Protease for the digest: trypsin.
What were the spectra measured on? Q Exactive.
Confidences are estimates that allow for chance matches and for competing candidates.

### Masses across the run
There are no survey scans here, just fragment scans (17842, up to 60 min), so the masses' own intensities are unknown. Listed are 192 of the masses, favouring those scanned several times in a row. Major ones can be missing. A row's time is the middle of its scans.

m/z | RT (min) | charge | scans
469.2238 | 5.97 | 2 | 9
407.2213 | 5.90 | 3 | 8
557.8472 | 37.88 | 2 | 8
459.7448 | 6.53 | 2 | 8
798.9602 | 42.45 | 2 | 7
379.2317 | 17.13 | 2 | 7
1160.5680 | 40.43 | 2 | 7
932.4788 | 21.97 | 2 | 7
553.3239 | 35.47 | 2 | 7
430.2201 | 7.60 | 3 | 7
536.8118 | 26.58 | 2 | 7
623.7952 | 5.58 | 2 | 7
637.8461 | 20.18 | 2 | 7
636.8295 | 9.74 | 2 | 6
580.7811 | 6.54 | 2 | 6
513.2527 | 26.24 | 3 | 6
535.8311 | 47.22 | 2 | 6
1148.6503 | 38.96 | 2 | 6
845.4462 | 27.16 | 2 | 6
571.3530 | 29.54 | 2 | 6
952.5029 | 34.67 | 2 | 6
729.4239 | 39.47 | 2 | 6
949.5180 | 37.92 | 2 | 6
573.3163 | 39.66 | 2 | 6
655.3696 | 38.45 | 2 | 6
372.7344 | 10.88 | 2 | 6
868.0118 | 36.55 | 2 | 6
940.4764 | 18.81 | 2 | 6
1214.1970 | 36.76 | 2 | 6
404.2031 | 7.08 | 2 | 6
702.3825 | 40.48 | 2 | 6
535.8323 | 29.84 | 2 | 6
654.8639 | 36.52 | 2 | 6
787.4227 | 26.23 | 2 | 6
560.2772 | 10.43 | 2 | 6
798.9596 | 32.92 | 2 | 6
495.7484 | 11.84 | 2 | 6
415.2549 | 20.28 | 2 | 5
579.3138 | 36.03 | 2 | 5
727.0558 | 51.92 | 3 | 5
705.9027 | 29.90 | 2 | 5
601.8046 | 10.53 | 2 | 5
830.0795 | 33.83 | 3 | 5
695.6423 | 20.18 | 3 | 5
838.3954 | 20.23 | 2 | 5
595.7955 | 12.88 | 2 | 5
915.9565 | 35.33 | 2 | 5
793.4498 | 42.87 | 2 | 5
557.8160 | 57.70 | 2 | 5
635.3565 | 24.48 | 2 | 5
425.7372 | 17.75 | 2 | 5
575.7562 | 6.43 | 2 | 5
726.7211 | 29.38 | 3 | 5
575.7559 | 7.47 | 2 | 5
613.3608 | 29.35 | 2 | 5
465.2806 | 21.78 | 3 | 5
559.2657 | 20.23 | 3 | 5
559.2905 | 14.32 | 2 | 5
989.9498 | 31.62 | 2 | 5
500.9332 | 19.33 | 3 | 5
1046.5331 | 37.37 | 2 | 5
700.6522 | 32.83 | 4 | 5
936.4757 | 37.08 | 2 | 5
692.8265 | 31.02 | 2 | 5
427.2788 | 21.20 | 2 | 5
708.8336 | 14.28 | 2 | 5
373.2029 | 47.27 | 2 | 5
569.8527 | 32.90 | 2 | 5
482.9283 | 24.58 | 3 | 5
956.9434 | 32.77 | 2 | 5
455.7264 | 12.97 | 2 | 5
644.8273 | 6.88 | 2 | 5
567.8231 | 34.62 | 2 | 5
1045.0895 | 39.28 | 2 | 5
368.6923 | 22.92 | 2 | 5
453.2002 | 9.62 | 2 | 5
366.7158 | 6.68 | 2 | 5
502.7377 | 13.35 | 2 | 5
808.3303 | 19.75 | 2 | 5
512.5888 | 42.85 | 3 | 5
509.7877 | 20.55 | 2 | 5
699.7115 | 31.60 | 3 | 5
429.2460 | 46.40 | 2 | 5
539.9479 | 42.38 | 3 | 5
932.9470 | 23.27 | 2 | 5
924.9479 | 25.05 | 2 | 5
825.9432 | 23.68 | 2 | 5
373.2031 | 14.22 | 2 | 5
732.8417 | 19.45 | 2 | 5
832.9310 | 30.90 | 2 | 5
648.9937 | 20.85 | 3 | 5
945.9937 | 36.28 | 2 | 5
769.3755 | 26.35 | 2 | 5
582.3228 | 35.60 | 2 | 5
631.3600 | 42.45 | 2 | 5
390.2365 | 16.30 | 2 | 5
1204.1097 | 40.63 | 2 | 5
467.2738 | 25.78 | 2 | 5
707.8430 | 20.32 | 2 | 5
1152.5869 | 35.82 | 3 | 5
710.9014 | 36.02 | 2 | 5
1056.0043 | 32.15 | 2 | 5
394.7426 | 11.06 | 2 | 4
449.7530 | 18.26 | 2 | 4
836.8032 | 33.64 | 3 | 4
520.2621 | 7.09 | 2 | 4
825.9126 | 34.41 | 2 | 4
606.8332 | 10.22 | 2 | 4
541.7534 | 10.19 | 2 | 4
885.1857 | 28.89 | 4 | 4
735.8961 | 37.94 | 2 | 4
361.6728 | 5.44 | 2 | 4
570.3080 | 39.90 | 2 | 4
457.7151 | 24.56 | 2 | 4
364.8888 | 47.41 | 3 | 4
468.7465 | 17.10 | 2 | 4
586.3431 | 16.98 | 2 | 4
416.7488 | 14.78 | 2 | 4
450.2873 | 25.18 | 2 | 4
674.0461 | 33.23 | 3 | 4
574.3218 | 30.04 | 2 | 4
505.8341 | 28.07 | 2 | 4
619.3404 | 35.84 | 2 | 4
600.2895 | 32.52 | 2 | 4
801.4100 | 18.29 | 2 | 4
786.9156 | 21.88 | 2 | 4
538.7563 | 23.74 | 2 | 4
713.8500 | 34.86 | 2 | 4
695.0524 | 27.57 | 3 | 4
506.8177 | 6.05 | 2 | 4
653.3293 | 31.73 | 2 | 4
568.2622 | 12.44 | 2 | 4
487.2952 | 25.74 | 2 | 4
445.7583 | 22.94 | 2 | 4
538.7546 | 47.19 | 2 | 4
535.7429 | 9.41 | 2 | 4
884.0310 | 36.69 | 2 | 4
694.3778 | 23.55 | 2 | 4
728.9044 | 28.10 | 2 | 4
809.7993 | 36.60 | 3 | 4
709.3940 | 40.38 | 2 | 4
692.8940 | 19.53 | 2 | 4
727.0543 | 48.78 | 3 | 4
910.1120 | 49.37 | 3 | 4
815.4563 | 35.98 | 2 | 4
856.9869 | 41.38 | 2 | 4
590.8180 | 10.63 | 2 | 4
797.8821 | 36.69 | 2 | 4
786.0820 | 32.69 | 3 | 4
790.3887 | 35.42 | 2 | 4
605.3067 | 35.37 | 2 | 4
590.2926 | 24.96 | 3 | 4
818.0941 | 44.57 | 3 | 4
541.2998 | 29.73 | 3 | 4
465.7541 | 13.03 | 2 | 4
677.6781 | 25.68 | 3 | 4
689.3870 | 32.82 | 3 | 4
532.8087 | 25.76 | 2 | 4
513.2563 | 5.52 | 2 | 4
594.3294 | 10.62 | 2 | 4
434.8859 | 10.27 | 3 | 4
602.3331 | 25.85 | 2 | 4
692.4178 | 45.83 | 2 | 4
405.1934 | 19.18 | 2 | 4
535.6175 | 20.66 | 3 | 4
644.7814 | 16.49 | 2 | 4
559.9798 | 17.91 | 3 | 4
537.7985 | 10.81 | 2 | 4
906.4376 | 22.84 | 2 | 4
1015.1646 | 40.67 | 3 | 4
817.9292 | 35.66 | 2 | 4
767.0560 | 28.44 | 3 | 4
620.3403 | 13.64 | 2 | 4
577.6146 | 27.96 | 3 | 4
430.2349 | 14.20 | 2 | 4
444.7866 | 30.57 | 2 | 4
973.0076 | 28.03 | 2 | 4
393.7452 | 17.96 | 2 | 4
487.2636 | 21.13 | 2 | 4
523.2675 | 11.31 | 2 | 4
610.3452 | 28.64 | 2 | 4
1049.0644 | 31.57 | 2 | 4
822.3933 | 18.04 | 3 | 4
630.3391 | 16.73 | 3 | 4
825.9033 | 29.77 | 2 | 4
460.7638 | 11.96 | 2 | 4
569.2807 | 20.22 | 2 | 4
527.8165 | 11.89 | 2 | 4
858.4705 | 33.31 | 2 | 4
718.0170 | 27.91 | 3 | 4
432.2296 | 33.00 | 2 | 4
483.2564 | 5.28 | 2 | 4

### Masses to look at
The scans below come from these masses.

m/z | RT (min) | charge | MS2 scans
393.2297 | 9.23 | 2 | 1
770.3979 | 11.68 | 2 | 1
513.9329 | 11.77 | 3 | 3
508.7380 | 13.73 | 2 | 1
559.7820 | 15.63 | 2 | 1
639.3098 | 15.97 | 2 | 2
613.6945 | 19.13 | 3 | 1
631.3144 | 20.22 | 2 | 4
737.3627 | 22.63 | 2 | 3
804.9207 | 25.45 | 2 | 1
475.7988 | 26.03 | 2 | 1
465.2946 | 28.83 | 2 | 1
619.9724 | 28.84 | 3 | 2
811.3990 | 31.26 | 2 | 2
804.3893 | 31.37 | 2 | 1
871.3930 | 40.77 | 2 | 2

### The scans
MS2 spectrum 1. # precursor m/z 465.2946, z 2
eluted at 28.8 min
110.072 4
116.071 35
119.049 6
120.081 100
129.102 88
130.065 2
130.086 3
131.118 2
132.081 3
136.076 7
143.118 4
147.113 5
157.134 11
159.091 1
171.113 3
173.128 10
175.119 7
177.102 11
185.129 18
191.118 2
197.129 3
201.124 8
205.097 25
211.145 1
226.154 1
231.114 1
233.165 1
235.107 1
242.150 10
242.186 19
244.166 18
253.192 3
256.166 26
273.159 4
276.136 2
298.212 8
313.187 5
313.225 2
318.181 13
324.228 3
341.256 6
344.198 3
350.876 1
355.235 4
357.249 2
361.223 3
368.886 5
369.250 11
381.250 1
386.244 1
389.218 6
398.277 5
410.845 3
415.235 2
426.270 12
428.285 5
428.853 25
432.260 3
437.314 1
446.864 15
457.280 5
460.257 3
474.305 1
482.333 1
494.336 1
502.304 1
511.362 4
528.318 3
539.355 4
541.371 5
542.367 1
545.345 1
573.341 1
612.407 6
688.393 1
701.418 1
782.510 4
Fragment assignments: 116.071 (y1), 244.166 (y2), 357.249 (y3), 428.285 (y4), 541.371 (y5), 612.407 (y6), 782.510 (y8), 205.097 (b2), 318.181 (b3), 389.218 (b4), 502.304 (b5), 573.341 (b6), 226.154 (y2-H2O), 177.102 (a2), 361.223 (a4), 474.305 (a5), 545.345 (a6), 242.150 (internal-GIA), 256.166 (internal-ALA), 298.212 (internal-IAL), 313.225 (internal-ALK), 355.235 (internal-GIAL), 369.250 (internal-IALA), 120.081 (immonium F)
Ranked matches:
1) FGIALALKP	99%

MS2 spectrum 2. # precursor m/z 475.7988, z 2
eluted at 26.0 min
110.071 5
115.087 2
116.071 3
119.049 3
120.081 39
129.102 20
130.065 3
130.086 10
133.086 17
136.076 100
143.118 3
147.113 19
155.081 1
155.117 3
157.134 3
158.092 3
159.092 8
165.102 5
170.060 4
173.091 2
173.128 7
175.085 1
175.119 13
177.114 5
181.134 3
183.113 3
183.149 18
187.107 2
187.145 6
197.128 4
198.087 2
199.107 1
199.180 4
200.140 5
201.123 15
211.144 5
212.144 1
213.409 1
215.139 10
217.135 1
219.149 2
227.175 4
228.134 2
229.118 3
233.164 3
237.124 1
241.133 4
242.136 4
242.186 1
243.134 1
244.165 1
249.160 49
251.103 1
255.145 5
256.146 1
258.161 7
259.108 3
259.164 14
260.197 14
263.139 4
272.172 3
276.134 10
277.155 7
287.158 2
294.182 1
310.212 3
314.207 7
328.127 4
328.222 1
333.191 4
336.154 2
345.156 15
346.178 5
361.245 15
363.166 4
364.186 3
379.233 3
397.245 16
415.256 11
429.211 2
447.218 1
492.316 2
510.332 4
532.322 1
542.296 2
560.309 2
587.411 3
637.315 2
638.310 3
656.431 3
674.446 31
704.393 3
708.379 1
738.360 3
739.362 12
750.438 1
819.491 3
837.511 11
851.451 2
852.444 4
Fragment assignments: 147.113 (y1), 260.197 (y2), 361.245 (y3), 587.411 (y5), 674.446 (y6), 837.511 (y7), 277.155 (b2), 364.186 (b3), 129.102 (y1-H2O), 130.086 (y1-NH3), 242.186 (y2-H2O), 656.431 (y6-H2O), 819.491 (y7-H2O), 346.178 (b3-H2O), 249.160 (a2), 310.212 (internal-LLT-H2O), 314.207 (internal-SLL), 328.222 (internal-LLT), 415.256 (internal-SLLT), 136.076 (immonium Y)
Ranked matches:
1) LYSLLTIK	98%

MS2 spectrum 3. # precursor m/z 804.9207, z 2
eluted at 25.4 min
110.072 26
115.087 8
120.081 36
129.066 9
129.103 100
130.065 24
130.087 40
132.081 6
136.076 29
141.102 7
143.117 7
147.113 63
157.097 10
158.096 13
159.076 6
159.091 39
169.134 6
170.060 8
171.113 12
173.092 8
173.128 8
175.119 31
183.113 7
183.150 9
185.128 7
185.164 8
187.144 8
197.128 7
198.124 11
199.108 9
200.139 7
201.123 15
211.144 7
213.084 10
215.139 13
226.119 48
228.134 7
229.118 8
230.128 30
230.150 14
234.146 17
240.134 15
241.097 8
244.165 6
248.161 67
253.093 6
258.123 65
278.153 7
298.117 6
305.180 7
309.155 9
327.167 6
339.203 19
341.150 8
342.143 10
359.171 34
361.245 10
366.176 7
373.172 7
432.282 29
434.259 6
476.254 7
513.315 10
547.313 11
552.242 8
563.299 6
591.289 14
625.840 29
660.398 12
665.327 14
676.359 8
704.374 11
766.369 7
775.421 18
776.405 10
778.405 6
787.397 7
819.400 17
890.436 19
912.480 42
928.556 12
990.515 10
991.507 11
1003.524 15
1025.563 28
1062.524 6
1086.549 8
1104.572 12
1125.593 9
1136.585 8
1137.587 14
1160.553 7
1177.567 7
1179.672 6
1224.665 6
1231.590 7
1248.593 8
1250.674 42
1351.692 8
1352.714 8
Fragment assignments: 147.113 (y1), 248.161 (y2), 361.245 (y3), 432.282 (y4), 547.313 (y5), 660.398 (y6), 775.421 (y7), 912.480 (y8), 1025.563 (y9), 1250.674 (y11), 625.840 (y11++), 676.359 (y12++), 258.123 (b2), 359.171 (b3), 1177.567 (b10), 1248.593 (b11), 129.103 (y1-H2O), 130.087 (y1-NH3), 230.150 (y2-H2O), 230.128 (a2), 171.113 (internal-TP-CO), 173.092 (internal-AT), 185.128 (internal-AL), 187.144 (internal-LT-CO), 197.128 (internal-LT-H2O), 198.124 (internal-PQ-CO), 199.108 (internal-TP), 201.123 (internal-DI-CO), 215.139 (internal-LT), 226.119 (internal-PQ), 229.118 (internal-DI), 253.093 (internal-HD), 309.155 (internal-TPQ-H2O), 327.167 (internal-TPQ), 339.203 (internal-PQL), 366.176 (internal-LHD), 591.289 (internal-PQLHD), 704.374 (internal-PQLHDI), 110.072 (immonium H), 159.091 (immonium W)
Ranked matches:
1) WATPQLHDIDALTK	99%

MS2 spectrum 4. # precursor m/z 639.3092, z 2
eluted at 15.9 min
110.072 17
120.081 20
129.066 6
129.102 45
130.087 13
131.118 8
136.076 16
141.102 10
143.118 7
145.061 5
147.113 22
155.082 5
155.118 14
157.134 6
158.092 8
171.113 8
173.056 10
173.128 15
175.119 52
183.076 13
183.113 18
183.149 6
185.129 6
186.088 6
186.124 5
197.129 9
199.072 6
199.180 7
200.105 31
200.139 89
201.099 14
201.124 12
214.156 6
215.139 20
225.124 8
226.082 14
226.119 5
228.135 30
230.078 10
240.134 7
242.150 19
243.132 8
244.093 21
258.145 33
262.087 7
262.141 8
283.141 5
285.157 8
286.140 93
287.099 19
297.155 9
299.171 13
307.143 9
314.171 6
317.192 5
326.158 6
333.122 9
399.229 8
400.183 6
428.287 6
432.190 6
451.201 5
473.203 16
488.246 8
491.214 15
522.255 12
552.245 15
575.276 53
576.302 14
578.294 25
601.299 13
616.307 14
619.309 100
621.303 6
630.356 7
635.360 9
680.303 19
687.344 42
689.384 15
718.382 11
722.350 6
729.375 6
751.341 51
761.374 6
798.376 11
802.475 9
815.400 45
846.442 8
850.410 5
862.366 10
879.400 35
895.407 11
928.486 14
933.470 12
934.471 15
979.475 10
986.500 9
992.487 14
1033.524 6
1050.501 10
Fragment assignments: 147.113 (y1), 262.141 (y2), 522.255 (y4), 619.309 (y5), 718.382 (y6), 1050.501 (y9), 228.135 (b2), 299.171 (b3), 129.102 (y1-H2O), 130.087 (y1-NH3), 601.299 (y5-H2O), 986.500 (y9-CH4SO), 200.139 (a2), 333.122 (internal-ANM[Oxidation]), 432.190 (internal-ANM[Oxidation]V), 473.203 (internal-PPYD), 136.076 (immonium Y)
Ranked matches:
1) NIANM[Oxidation]VPPYDK	90%

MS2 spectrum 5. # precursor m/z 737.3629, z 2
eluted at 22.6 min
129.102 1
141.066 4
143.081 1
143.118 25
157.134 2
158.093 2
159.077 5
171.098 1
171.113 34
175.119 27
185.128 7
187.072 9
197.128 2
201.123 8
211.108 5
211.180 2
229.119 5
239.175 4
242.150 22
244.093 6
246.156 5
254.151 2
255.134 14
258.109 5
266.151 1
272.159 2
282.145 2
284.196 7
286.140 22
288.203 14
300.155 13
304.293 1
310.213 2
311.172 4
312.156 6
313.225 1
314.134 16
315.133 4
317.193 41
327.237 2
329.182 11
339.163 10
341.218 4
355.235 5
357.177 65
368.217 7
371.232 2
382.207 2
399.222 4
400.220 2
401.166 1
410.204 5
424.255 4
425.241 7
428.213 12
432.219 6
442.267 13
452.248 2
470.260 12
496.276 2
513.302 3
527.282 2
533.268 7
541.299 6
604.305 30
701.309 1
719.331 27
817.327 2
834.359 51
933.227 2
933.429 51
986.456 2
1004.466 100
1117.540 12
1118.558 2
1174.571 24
Fragment assignments: 175.119 (y1), 246.156 (y2), 317.193 (y3), 432.219 (y4), 533.268 (y5), 604.305 (y6), 719.331 (y7), 834.359 (y8), 933.429 (y9), 1004.466 (y10), 1117.540 (y11), 1174.571 (y12), 187.072 (b2), 300.155 (b3), 357.177 (b4), 470.260 (b5), 541.299 (b6), 158.093 (y1-NH3), 817.327 (y8-NH3), 986.456 (y10-H2O), 282.145 (b3-H2O), 339.163 (b4-H2O), 452.248 (b5-H2O), 159.077 (a2), 272.159 (a3), 329.182 (a4), 442.267 (a5), 513.302 (a6), 143.081 (internal-AA), 143.118 (internal-IG-CO), 157.134 (internal-IA-CO), 171.113 (internal-IG), 185.128 (internal-IA), 201.123 (internal-DI-CO), 229.119 (internal-DI), 242.150 (internal-GIA), 258.109 (internal-DAA), 284.196 (internal-IGI), 286.140 (internal-DIG), 341.218 (internal-GIAV), 355.235 (internal-IGIA), 399.222 (internal-DIGI), 401.166 (internal-AVDD)
Ranked matches:
1) ADIGIAVDDATDAAR	99%

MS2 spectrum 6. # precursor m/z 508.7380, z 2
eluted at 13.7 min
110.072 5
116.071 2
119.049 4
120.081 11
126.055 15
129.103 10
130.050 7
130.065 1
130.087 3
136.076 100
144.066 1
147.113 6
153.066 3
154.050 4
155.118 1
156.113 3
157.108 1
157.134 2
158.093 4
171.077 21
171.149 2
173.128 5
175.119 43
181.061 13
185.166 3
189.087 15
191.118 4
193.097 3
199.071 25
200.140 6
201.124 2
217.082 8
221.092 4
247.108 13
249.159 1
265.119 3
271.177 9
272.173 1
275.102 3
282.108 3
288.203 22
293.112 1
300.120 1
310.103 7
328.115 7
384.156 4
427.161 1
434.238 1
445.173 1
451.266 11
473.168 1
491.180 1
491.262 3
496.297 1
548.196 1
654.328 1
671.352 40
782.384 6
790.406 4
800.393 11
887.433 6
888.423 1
Fragment assignments: 175.119 (y1), 288.203 (y2), 451.266 (y3), 671.352 (y5), 800.393 (y6), 887.433 (y7), 217.082 (b2), 157.108 (y1-H2O), 158.093 (y1-NH3), 271.177 (y2-NH3), 434.238 (y3-NH3), 491.262 (y4-NH3), 654.328 (y5-NH3), 782.384 (y6-H2O), 199.071 (b2-H2O), 328.115 (b3-H2O), 491.180 (b4-H2O), 548.196 (b5-H2O), 189.087 (a2), 193.097 (internal-YG-CO), 221.092 (internal-YG), 265.119 (internal-EY-CO), 275.102 (internal-EY-H2O), 293.112 (internal-EY), 384.156 (internal-YGY), 136.076 (immonium Y)
Ranked matches:
1) ESEYGYIR	99%

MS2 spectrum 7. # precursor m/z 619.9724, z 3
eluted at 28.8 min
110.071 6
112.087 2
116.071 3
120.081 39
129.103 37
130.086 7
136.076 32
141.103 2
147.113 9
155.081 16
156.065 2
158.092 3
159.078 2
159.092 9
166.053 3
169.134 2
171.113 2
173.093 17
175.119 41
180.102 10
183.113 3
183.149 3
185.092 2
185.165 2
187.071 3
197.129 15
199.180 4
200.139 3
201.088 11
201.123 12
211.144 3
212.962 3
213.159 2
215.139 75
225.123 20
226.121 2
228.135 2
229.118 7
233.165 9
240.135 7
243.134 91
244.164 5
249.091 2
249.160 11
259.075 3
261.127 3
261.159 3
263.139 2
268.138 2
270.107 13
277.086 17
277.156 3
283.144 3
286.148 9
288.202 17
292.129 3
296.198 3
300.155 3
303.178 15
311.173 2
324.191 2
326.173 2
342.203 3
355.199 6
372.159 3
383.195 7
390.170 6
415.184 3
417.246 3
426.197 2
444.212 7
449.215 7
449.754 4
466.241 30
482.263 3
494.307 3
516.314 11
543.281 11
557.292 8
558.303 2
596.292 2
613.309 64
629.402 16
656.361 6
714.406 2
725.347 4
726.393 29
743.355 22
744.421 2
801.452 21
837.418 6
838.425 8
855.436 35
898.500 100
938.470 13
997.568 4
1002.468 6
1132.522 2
Fragment assignments: no ion series assigned
Ranked matches: no peptide assigned

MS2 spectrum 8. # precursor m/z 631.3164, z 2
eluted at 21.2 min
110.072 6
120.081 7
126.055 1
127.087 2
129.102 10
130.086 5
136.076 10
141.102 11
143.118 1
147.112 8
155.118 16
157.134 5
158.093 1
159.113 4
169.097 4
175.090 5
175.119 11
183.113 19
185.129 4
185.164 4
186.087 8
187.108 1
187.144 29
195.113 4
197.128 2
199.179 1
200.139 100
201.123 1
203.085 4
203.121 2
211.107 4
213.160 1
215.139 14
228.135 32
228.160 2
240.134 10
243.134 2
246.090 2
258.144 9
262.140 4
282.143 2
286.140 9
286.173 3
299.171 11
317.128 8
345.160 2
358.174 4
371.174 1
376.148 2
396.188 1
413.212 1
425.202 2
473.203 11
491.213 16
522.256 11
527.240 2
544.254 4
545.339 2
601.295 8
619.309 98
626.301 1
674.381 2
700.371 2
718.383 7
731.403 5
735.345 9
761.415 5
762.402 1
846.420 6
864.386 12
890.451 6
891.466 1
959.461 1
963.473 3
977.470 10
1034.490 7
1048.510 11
Against scan 4, this peptide measures about 15.99 Da lighter. Shared peaks include that scan's b2, b3, y1, y2, y4, y5 and y6.
Fragment assignments: 147.112 (y1), 262.140 (y2), 425.202 (y3), 522.256 (y4), 619.309 (y5), 718.383 (y6), 963.473 (y8), 1034.490 (y9), 228.135 (b2), 299.171 (b3), 413.212 (b4), 544.254 (b5), 129.102 (y1-H2O), 130.086 (y1-NH3), 601.295 (y5-H2O), 700.371 (y6-H2O), 211.107 (b2-NH3), 282.143 (b3-NH3), 396.188 (b4-NH3), 626.301 (b6-NH3), 200.139 (a2), 157.134 (internal-IA-CO), 158.093 (internal-AN-CO), 185.129 (internal-IA), 186.087 (internal-AN), 195.113 (internal-PP), 197.128 (internal-VP), 246.090 (internal-NM), 317.128 (internal-ANM), 345.160 (internal-NMV), 358.174 (internal-PPY), 376.148 (internal-PYD), 473.203 (internal-PPYD), 136.076 (immonium Y)
Ranked matches:
1) NIANMVPPYDK	99%

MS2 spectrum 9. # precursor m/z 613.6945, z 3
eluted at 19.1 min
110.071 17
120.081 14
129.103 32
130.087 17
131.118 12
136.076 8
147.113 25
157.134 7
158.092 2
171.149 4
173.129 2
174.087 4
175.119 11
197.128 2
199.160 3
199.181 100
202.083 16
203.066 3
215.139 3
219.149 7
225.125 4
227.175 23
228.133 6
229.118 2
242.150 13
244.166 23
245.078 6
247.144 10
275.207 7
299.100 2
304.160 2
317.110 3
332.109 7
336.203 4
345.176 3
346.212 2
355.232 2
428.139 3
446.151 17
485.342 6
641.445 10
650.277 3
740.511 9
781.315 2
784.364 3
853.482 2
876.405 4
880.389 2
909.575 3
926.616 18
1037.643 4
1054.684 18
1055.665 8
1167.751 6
Fragment assignments: 147.113 (y1), 275.207 (y2), 485.342 (y4), 641.445 (y5), 740.511 (y6), 926.616 (y8), 1054.684 (y9), 1167.751 (y10), 227.175 (b2), 129.103 (y1-H2O), 130.087 (y1-NH3), 909.575 (y8-NH3), 1037.643 (y9-NH3), 199.181 (a2), 174.087 (internal-NS-CO), 202.083 (internal-NS), 203.066 (internal-SD), 228.133 (internal-IN), 242.150 (internal-IQ), 245.078 (internal-DE), 299.100 (internal-NSD-H2O), 317.110 (internal-NSD), 332.109 (internal-SDE), 446.151 (internal-NSDE)
Ranked matches:
1) IINSDEIQSVVRPIKK	99%

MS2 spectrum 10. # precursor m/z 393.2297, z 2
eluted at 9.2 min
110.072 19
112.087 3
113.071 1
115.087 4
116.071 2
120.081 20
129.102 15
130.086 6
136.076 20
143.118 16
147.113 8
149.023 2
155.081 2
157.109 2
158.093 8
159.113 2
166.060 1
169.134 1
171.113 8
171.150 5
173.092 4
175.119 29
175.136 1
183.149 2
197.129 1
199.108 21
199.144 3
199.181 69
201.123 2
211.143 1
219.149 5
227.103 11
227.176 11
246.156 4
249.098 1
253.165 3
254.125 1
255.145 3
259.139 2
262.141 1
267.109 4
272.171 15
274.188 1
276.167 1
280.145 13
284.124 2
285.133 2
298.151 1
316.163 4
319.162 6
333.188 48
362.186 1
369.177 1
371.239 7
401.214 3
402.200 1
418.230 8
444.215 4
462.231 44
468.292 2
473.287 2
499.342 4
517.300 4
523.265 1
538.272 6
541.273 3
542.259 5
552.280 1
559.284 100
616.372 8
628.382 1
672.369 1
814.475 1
Fragment assignments: 175.119 (y1), 276.167 (y2), 333.188 (y3), 462.231 (y4), 559.284 (y5), 280.145 (y5++), 672.369 (y6), 227.176 (b2), 157.109 (y1-H2O), 158.093 (y1-NH3), 259.139 (y2-NH3), 316.163 (y3-NH3), 541.273 (y5-H2O), 542.259 (y5-NH3), 199.181 (a2), 183.149 (internal-LP-CO), 199.108 (internal-PE-CO), 211.143 (internal-LP), 227.103 (internal-PE), 284.124 (internal-PEG), 112.087 (immonium R-NH3)
Ranked matches:
1) LLPEGTR	95%

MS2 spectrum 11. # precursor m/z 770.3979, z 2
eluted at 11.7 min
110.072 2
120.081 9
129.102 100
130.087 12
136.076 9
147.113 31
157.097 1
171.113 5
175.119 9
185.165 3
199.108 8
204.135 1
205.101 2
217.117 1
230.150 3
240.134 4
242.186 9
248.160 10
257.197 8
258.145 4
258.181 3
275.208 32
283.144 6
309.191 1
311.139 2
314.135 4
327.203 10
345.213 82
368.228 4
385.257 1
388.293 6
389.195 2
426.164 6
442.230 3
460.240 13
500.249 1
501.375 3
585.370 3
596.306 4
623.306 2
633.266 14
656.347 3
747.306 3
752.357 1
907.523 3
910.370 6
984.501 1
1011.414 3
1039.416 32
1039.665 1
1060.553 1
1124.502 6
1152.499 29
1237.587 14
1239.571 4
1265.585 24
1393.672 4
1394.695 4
Fragment assignments: 147.113 (y1), 275.208 (y2), 388.293 (y3), 501.375 (y4), 907.523 (y8), 633.266 (b5), 747.306 (b7), 910.370 (b8), 1039.416 (b9), 1152.499 (b10), 1265.585 (b11), 1393.672 (b12), 129.102 (y1-H2O), 130.087 (y1-NH3), 257.197 (y2-H2O), 258.181 (y2-NH3), 1011.414 (a9), 1124.502 (a10), 1237.587 (a11), 136.076 (immonium Y)
Ranked matches:
1) SMREEGGYEIIKK	99%

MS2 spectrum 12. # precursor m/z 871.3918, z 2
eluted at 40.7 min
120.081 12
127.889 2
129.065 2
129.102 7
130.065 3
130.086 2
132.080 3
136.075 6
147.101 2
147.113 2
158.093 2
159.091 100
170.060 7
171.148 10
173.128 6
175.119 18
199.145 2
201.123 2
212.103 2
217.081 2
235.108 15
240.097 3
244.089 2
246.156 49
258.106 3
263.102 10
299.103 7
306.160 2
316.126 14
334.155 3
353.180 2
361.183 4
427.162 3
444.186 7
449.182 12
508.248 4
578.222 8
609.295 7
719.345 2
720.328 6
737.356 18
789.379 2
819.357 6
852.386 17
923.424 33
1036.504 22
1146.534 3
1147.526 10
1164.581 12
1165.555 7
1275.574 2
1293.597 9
Fragment assignments: no ion series assigned
Ranked matches: unidentified

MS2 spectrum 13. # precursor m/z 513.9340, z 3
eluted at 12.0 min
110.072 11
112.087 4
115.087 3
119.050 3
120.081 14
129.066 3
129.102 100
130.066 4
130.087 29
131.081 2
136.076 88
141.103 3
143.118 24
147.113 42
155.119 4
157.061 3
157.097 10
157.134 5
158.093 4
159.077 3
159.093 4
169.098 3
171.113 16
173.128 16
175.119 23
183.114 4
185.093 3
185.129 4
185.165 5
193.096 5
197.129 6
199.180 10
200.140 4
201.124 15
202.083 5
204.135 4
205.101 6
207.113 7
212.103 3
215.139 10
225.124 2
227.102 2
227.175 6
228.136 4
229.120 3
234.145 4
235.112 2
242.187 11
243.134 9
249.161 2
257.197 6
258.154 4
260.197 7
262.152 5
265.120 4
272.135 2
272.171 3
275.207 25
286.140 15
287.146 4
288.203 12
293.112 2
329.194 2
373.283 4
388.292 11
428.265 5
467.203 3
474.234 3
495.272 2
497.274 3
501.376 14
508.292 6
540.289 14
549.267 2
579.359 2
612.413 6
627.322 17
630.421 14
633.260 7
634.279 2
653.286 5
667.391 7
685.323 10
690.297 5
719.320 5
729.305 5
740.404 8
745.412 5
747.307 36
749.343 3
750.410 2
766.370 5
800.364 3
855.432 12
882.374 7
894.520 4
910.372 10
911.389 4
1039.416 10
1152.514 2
The same neutral mass as scan 11, at another charge and at about the same time. Recurring here: that scan's b5, b7, b8, b9, y1, y2, y3 and y4.
Fragment assignments: 147.113 (y1), 275.207 (y2), 388.292 (y3), 501.376 (y4), 630.421 (y5), 633.260 (b5), 690.297 (b6), 747.307 (b7), 910.372 (b8), 1039.416 (b9), 129.102 (y1-H2O), 130.087 (y1-NH3), 257.197 (y2-H2O), 612.413 (y5-H2O), 729.305 (b7-H2O), 882.374 (a8), 112.087 (immonium R-NH3), 136.076 (immonium Y)
Ranked matches:
1) SMREEGGYEIIKK	99%

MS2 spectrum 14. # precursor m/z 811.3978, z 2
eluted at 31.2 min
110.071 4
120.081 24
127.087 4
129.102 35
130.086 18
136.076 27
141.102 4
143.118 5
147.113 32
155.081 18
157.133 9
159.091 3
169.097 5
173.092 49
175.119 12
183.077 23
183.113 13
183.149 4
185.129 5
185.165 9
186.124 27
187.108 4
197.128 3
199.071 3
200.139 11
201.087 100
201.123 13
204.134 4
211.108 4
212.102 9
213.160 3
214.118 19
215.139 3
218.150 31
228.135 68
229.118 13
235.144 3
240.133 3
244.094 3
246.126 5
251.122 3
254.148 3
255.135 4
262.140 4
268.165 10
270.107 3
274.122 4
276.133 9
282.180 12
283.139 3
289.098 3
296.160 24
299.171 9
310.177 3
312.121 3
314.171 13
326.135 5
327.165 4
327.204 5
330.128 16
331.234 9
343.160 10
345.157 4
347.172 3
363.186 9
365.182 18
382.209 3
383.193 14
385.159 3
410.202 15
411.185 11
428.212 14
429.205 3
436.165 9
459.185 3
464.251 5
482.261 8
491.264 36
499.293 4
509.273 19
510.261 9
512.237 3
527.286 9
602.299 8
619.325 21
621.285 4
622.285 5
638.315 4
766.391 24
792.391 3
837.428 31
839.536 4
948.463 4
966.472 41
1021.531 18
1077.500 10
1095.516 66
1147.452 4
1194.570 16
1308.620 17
Fragment assignments: 147.113 (y1), 218.150 (y2), 331.234 (y3), 491.264 (y4), 619.325 (y5), 766.391 (y6), 837.428 (y7), 966.472 (y8), 1095.516 (y9), 1308.620 (y11), 201.087 (b2), 314.171 (b3), 428.212 (b4), 527.286 (b5), 129.102 (y1-H2O), 130.086 (y1-NH3), 200.139 (y2-H2O), 201.123 (y2-NH3), 602.299 (y5-NH3), 948.463 (y8-H2O), 1077.500 (y9-H2O), 183.077 (b2-H2O), 296.160 (b3-H2O), 410.202 (b4-H2O), 411.185 (b4-NH3), 509.273 (b5-H2O), 510.261 (b5-NH3), 638.315 (b6-H2O), 173.092 (a2), 157.133 (internal-IA-CO), 185.129 (internal-IA), 186.124 (internal-NV-CO), 211.108 (internal-VE-H2O), 214.118 (internal-NV), 228.135 (internal-LN), 229.118 (internal-VE), 246.126 (internal-C[Carbamidomethyl]I-CO), 274.122 (internal-C[Carbamidomethyl]I), 276.133 (internal-FQ), 289.098 (internal-QC[Carbamidomethyl]), 312.121 (internal-EEA-H2O), 327.204 (internal-LNV), 330.128 (internal-EEA), 343.160 (internal-NVE), 345.157 (internal-C[Carbamidomethyl]IA), 347.172 (internal-AFQ), 436.165 (internal-FQC[Carbamidomethyl]), 120.081 (immonium F)
Ranked matches:
1) E[Methyl]GLNVEEAFQC[Carbamidomethyl]IAK	90%

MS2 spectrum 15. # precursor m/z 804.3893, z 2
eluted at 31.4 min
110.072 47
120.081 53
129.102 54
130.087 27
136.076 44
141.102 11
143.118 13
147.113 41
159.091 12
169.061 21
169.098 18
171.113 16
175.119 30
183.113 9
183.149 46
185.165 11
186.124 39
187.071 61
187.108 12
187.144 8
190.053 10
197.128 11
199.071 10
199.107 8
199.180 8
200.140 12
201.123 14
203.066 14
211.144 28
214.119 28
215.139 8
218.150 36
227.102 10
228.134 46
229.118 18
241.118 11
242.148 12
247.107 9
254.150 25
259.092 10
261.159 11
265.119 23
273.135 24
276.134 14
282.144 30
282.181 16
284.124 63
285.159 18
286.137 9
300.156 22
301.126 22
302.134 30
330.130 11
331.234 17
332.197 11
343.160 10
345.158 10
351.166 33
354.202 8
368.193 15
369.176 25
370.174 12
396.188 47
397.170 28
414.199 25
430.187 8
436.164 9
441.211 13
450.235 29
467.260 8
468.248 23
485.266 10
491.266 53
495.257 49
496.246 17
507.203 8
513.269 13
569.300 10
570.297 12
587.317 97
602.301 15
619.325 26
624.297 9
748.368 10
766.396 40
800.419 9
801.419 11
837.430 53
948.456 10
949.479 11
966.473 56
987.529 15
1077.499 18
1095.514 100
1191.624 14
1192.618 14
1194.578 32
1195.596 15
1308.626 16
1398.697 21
Compared with scan 14, the neutral mass is about 14.02 Da lighter. Recurring here: that scan's y3, y4, y5, y6, y7, y8, y9 and y11. Shifted by that mass: scan 14's b2 to 187.071, b3 to 300.156, b4 to 414.199, b5 to 513.269.
Fragment assignments: 147.113 (y1), 218.150 (y2), 331.234 (y3), 491.266 (y4), 619.325 (y5), 766.396 (y6), 837.430 (y7), 966.473 (y8), 1095.514 (y9), 1194.578 (y10), 1308.626 (y11), 187.071 (b2), 300.156 (b3), 414.199 (b4), 513.269 (b5), 129.102 (y1-H2O), 130.087 (y1-NH3), 200.140 (y2-H2O), 201.123 (y2-NH3), 602.301 (y5-NH3), 948.456 (y8-H2O), 1077.499 (y9-H2O), 169.061 (b2-H2O), 282.144 (b3-H2O), 396.188 (b4-H2O), 397.170 (b4-NH3), 495.257 (b5-H2O), 624.297 (b6-H2O), 143.118 (internal-GL-CO), 171.113 (internal-GL), 186.124 (internal-NV-CO), 214.119 (internal-NV), 228.134 (internal-LN), 229.118 (internal-VE), 259.092 (internal-EE), 276.134 (internal-FQ), 330.130 (internal-EEA), 343.160 (internal-NVE), 345.158 (internal-C[Carbamidomethyl]IA), 436.164 (internal-FQC[Carbamidomethyl]), 507.203 (internal-AFQC[Carbamidomethyl]), 120.081 (immonium F)
Ranked matches:
1) EGLNVEEAFQC[Carbamidomethyl]IAK	99%

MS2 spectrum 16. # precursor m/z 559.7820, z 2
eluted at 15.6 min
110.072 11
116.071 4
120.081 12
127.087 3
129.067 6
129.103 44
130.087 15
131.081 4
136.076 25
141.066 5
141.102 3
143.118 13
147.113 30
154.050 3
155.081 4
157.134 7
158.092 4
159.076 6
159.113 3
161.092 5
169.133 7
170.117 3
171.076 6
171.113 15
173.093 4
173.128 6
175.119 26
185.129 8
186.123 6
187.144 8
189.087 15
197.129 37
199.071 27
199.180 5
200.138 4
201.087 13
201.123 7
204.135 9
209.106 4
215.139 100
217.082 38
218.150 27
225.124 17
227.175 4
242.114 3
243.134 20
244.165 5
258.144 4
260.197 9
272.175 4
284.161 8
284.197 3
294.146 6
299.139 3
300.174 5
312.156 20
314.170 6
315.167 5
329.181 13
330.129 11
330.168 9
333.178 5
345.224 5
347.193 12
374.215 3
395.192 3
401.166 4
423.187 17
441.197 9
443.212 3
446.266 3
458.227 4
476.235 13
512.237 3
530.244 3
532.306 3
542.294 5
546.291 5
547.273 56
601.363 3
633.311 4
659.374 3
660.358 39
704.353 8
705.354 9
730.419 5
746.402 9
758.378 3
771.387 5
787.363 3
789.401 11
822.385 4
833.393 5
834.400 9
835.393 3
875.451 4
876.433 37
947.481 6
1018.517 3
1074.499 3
Fragment assignments: 147.113 (y1), 218.150 (y2), 347.193 (y3), 476.235 (y4), 547.273 (y5), 660.358 (y6), 789.401 (y7), 876.433 (y8), 243.134 (b2), 330.168 (b3), 129.103 (y1-H2O), 130.087 (y1-NH3), 200.138 (y2-H2O), 201.123 (y2-NH3), 329.181 (y3-H2O), 458.227 (y4-H2O), 530.244 (y5-NH3), 771.387 (y7-H2O), 225.124 (b2-H2O), 312.156 (b3-H2O), 441.197 (b4-H2O), 215.139 (a2), 157.134 (internal-IA-CO), 173.093 (internal-AE-CO), 185.129 (internal-IA), 189.087 (internal-SE-CO), 199.071 (internal-SE-H2O), 201.087 (internal-AE), 217.082 (internal-SE), 314.170 (internal-EIA), 330.129 (internal-AEQ[Deamidated]), 401.166 (internal-AEQ[Deamidated]A), 443.212 (internal-EIAE)
Ranked matches:
1) ELSEIAEQ[Deamidated]AK	99%

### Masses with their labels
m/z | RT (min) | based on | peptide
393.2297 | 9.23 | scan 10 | LLPEGTR
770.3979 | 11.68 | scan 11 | SMREEGGYEIIKK
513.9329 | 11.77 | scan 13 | SMREEGGYEIIKK
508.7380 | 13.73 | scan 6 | ESEYGYIR
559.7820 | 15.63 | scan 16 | ELSEIAEQ[Deamidated]AK
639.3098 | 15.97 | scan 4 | NIANM[Oxidation]VPPYDK
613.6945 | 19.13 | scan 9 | IINSDEIQSVVRPIKK
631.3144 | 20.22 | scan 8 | NIANMVPPYDK
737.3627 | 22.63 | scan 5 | ADIGIAVDDATDAAR
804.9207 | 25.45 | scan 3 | WATPQLHDIDALTK
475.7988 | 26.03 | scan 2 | LYSLLTIK
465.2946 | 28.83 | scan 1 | FGIALALKP
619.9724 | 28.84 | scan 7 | unassigned
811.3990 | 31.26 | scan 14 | E[Methyl]GLNVEEAFQC[Carbamidomethyl]IAK
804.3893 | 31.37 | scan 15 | EGLNVEEAFQC[Carbamidomethyl]IAK
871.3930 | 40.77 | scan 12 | unassigned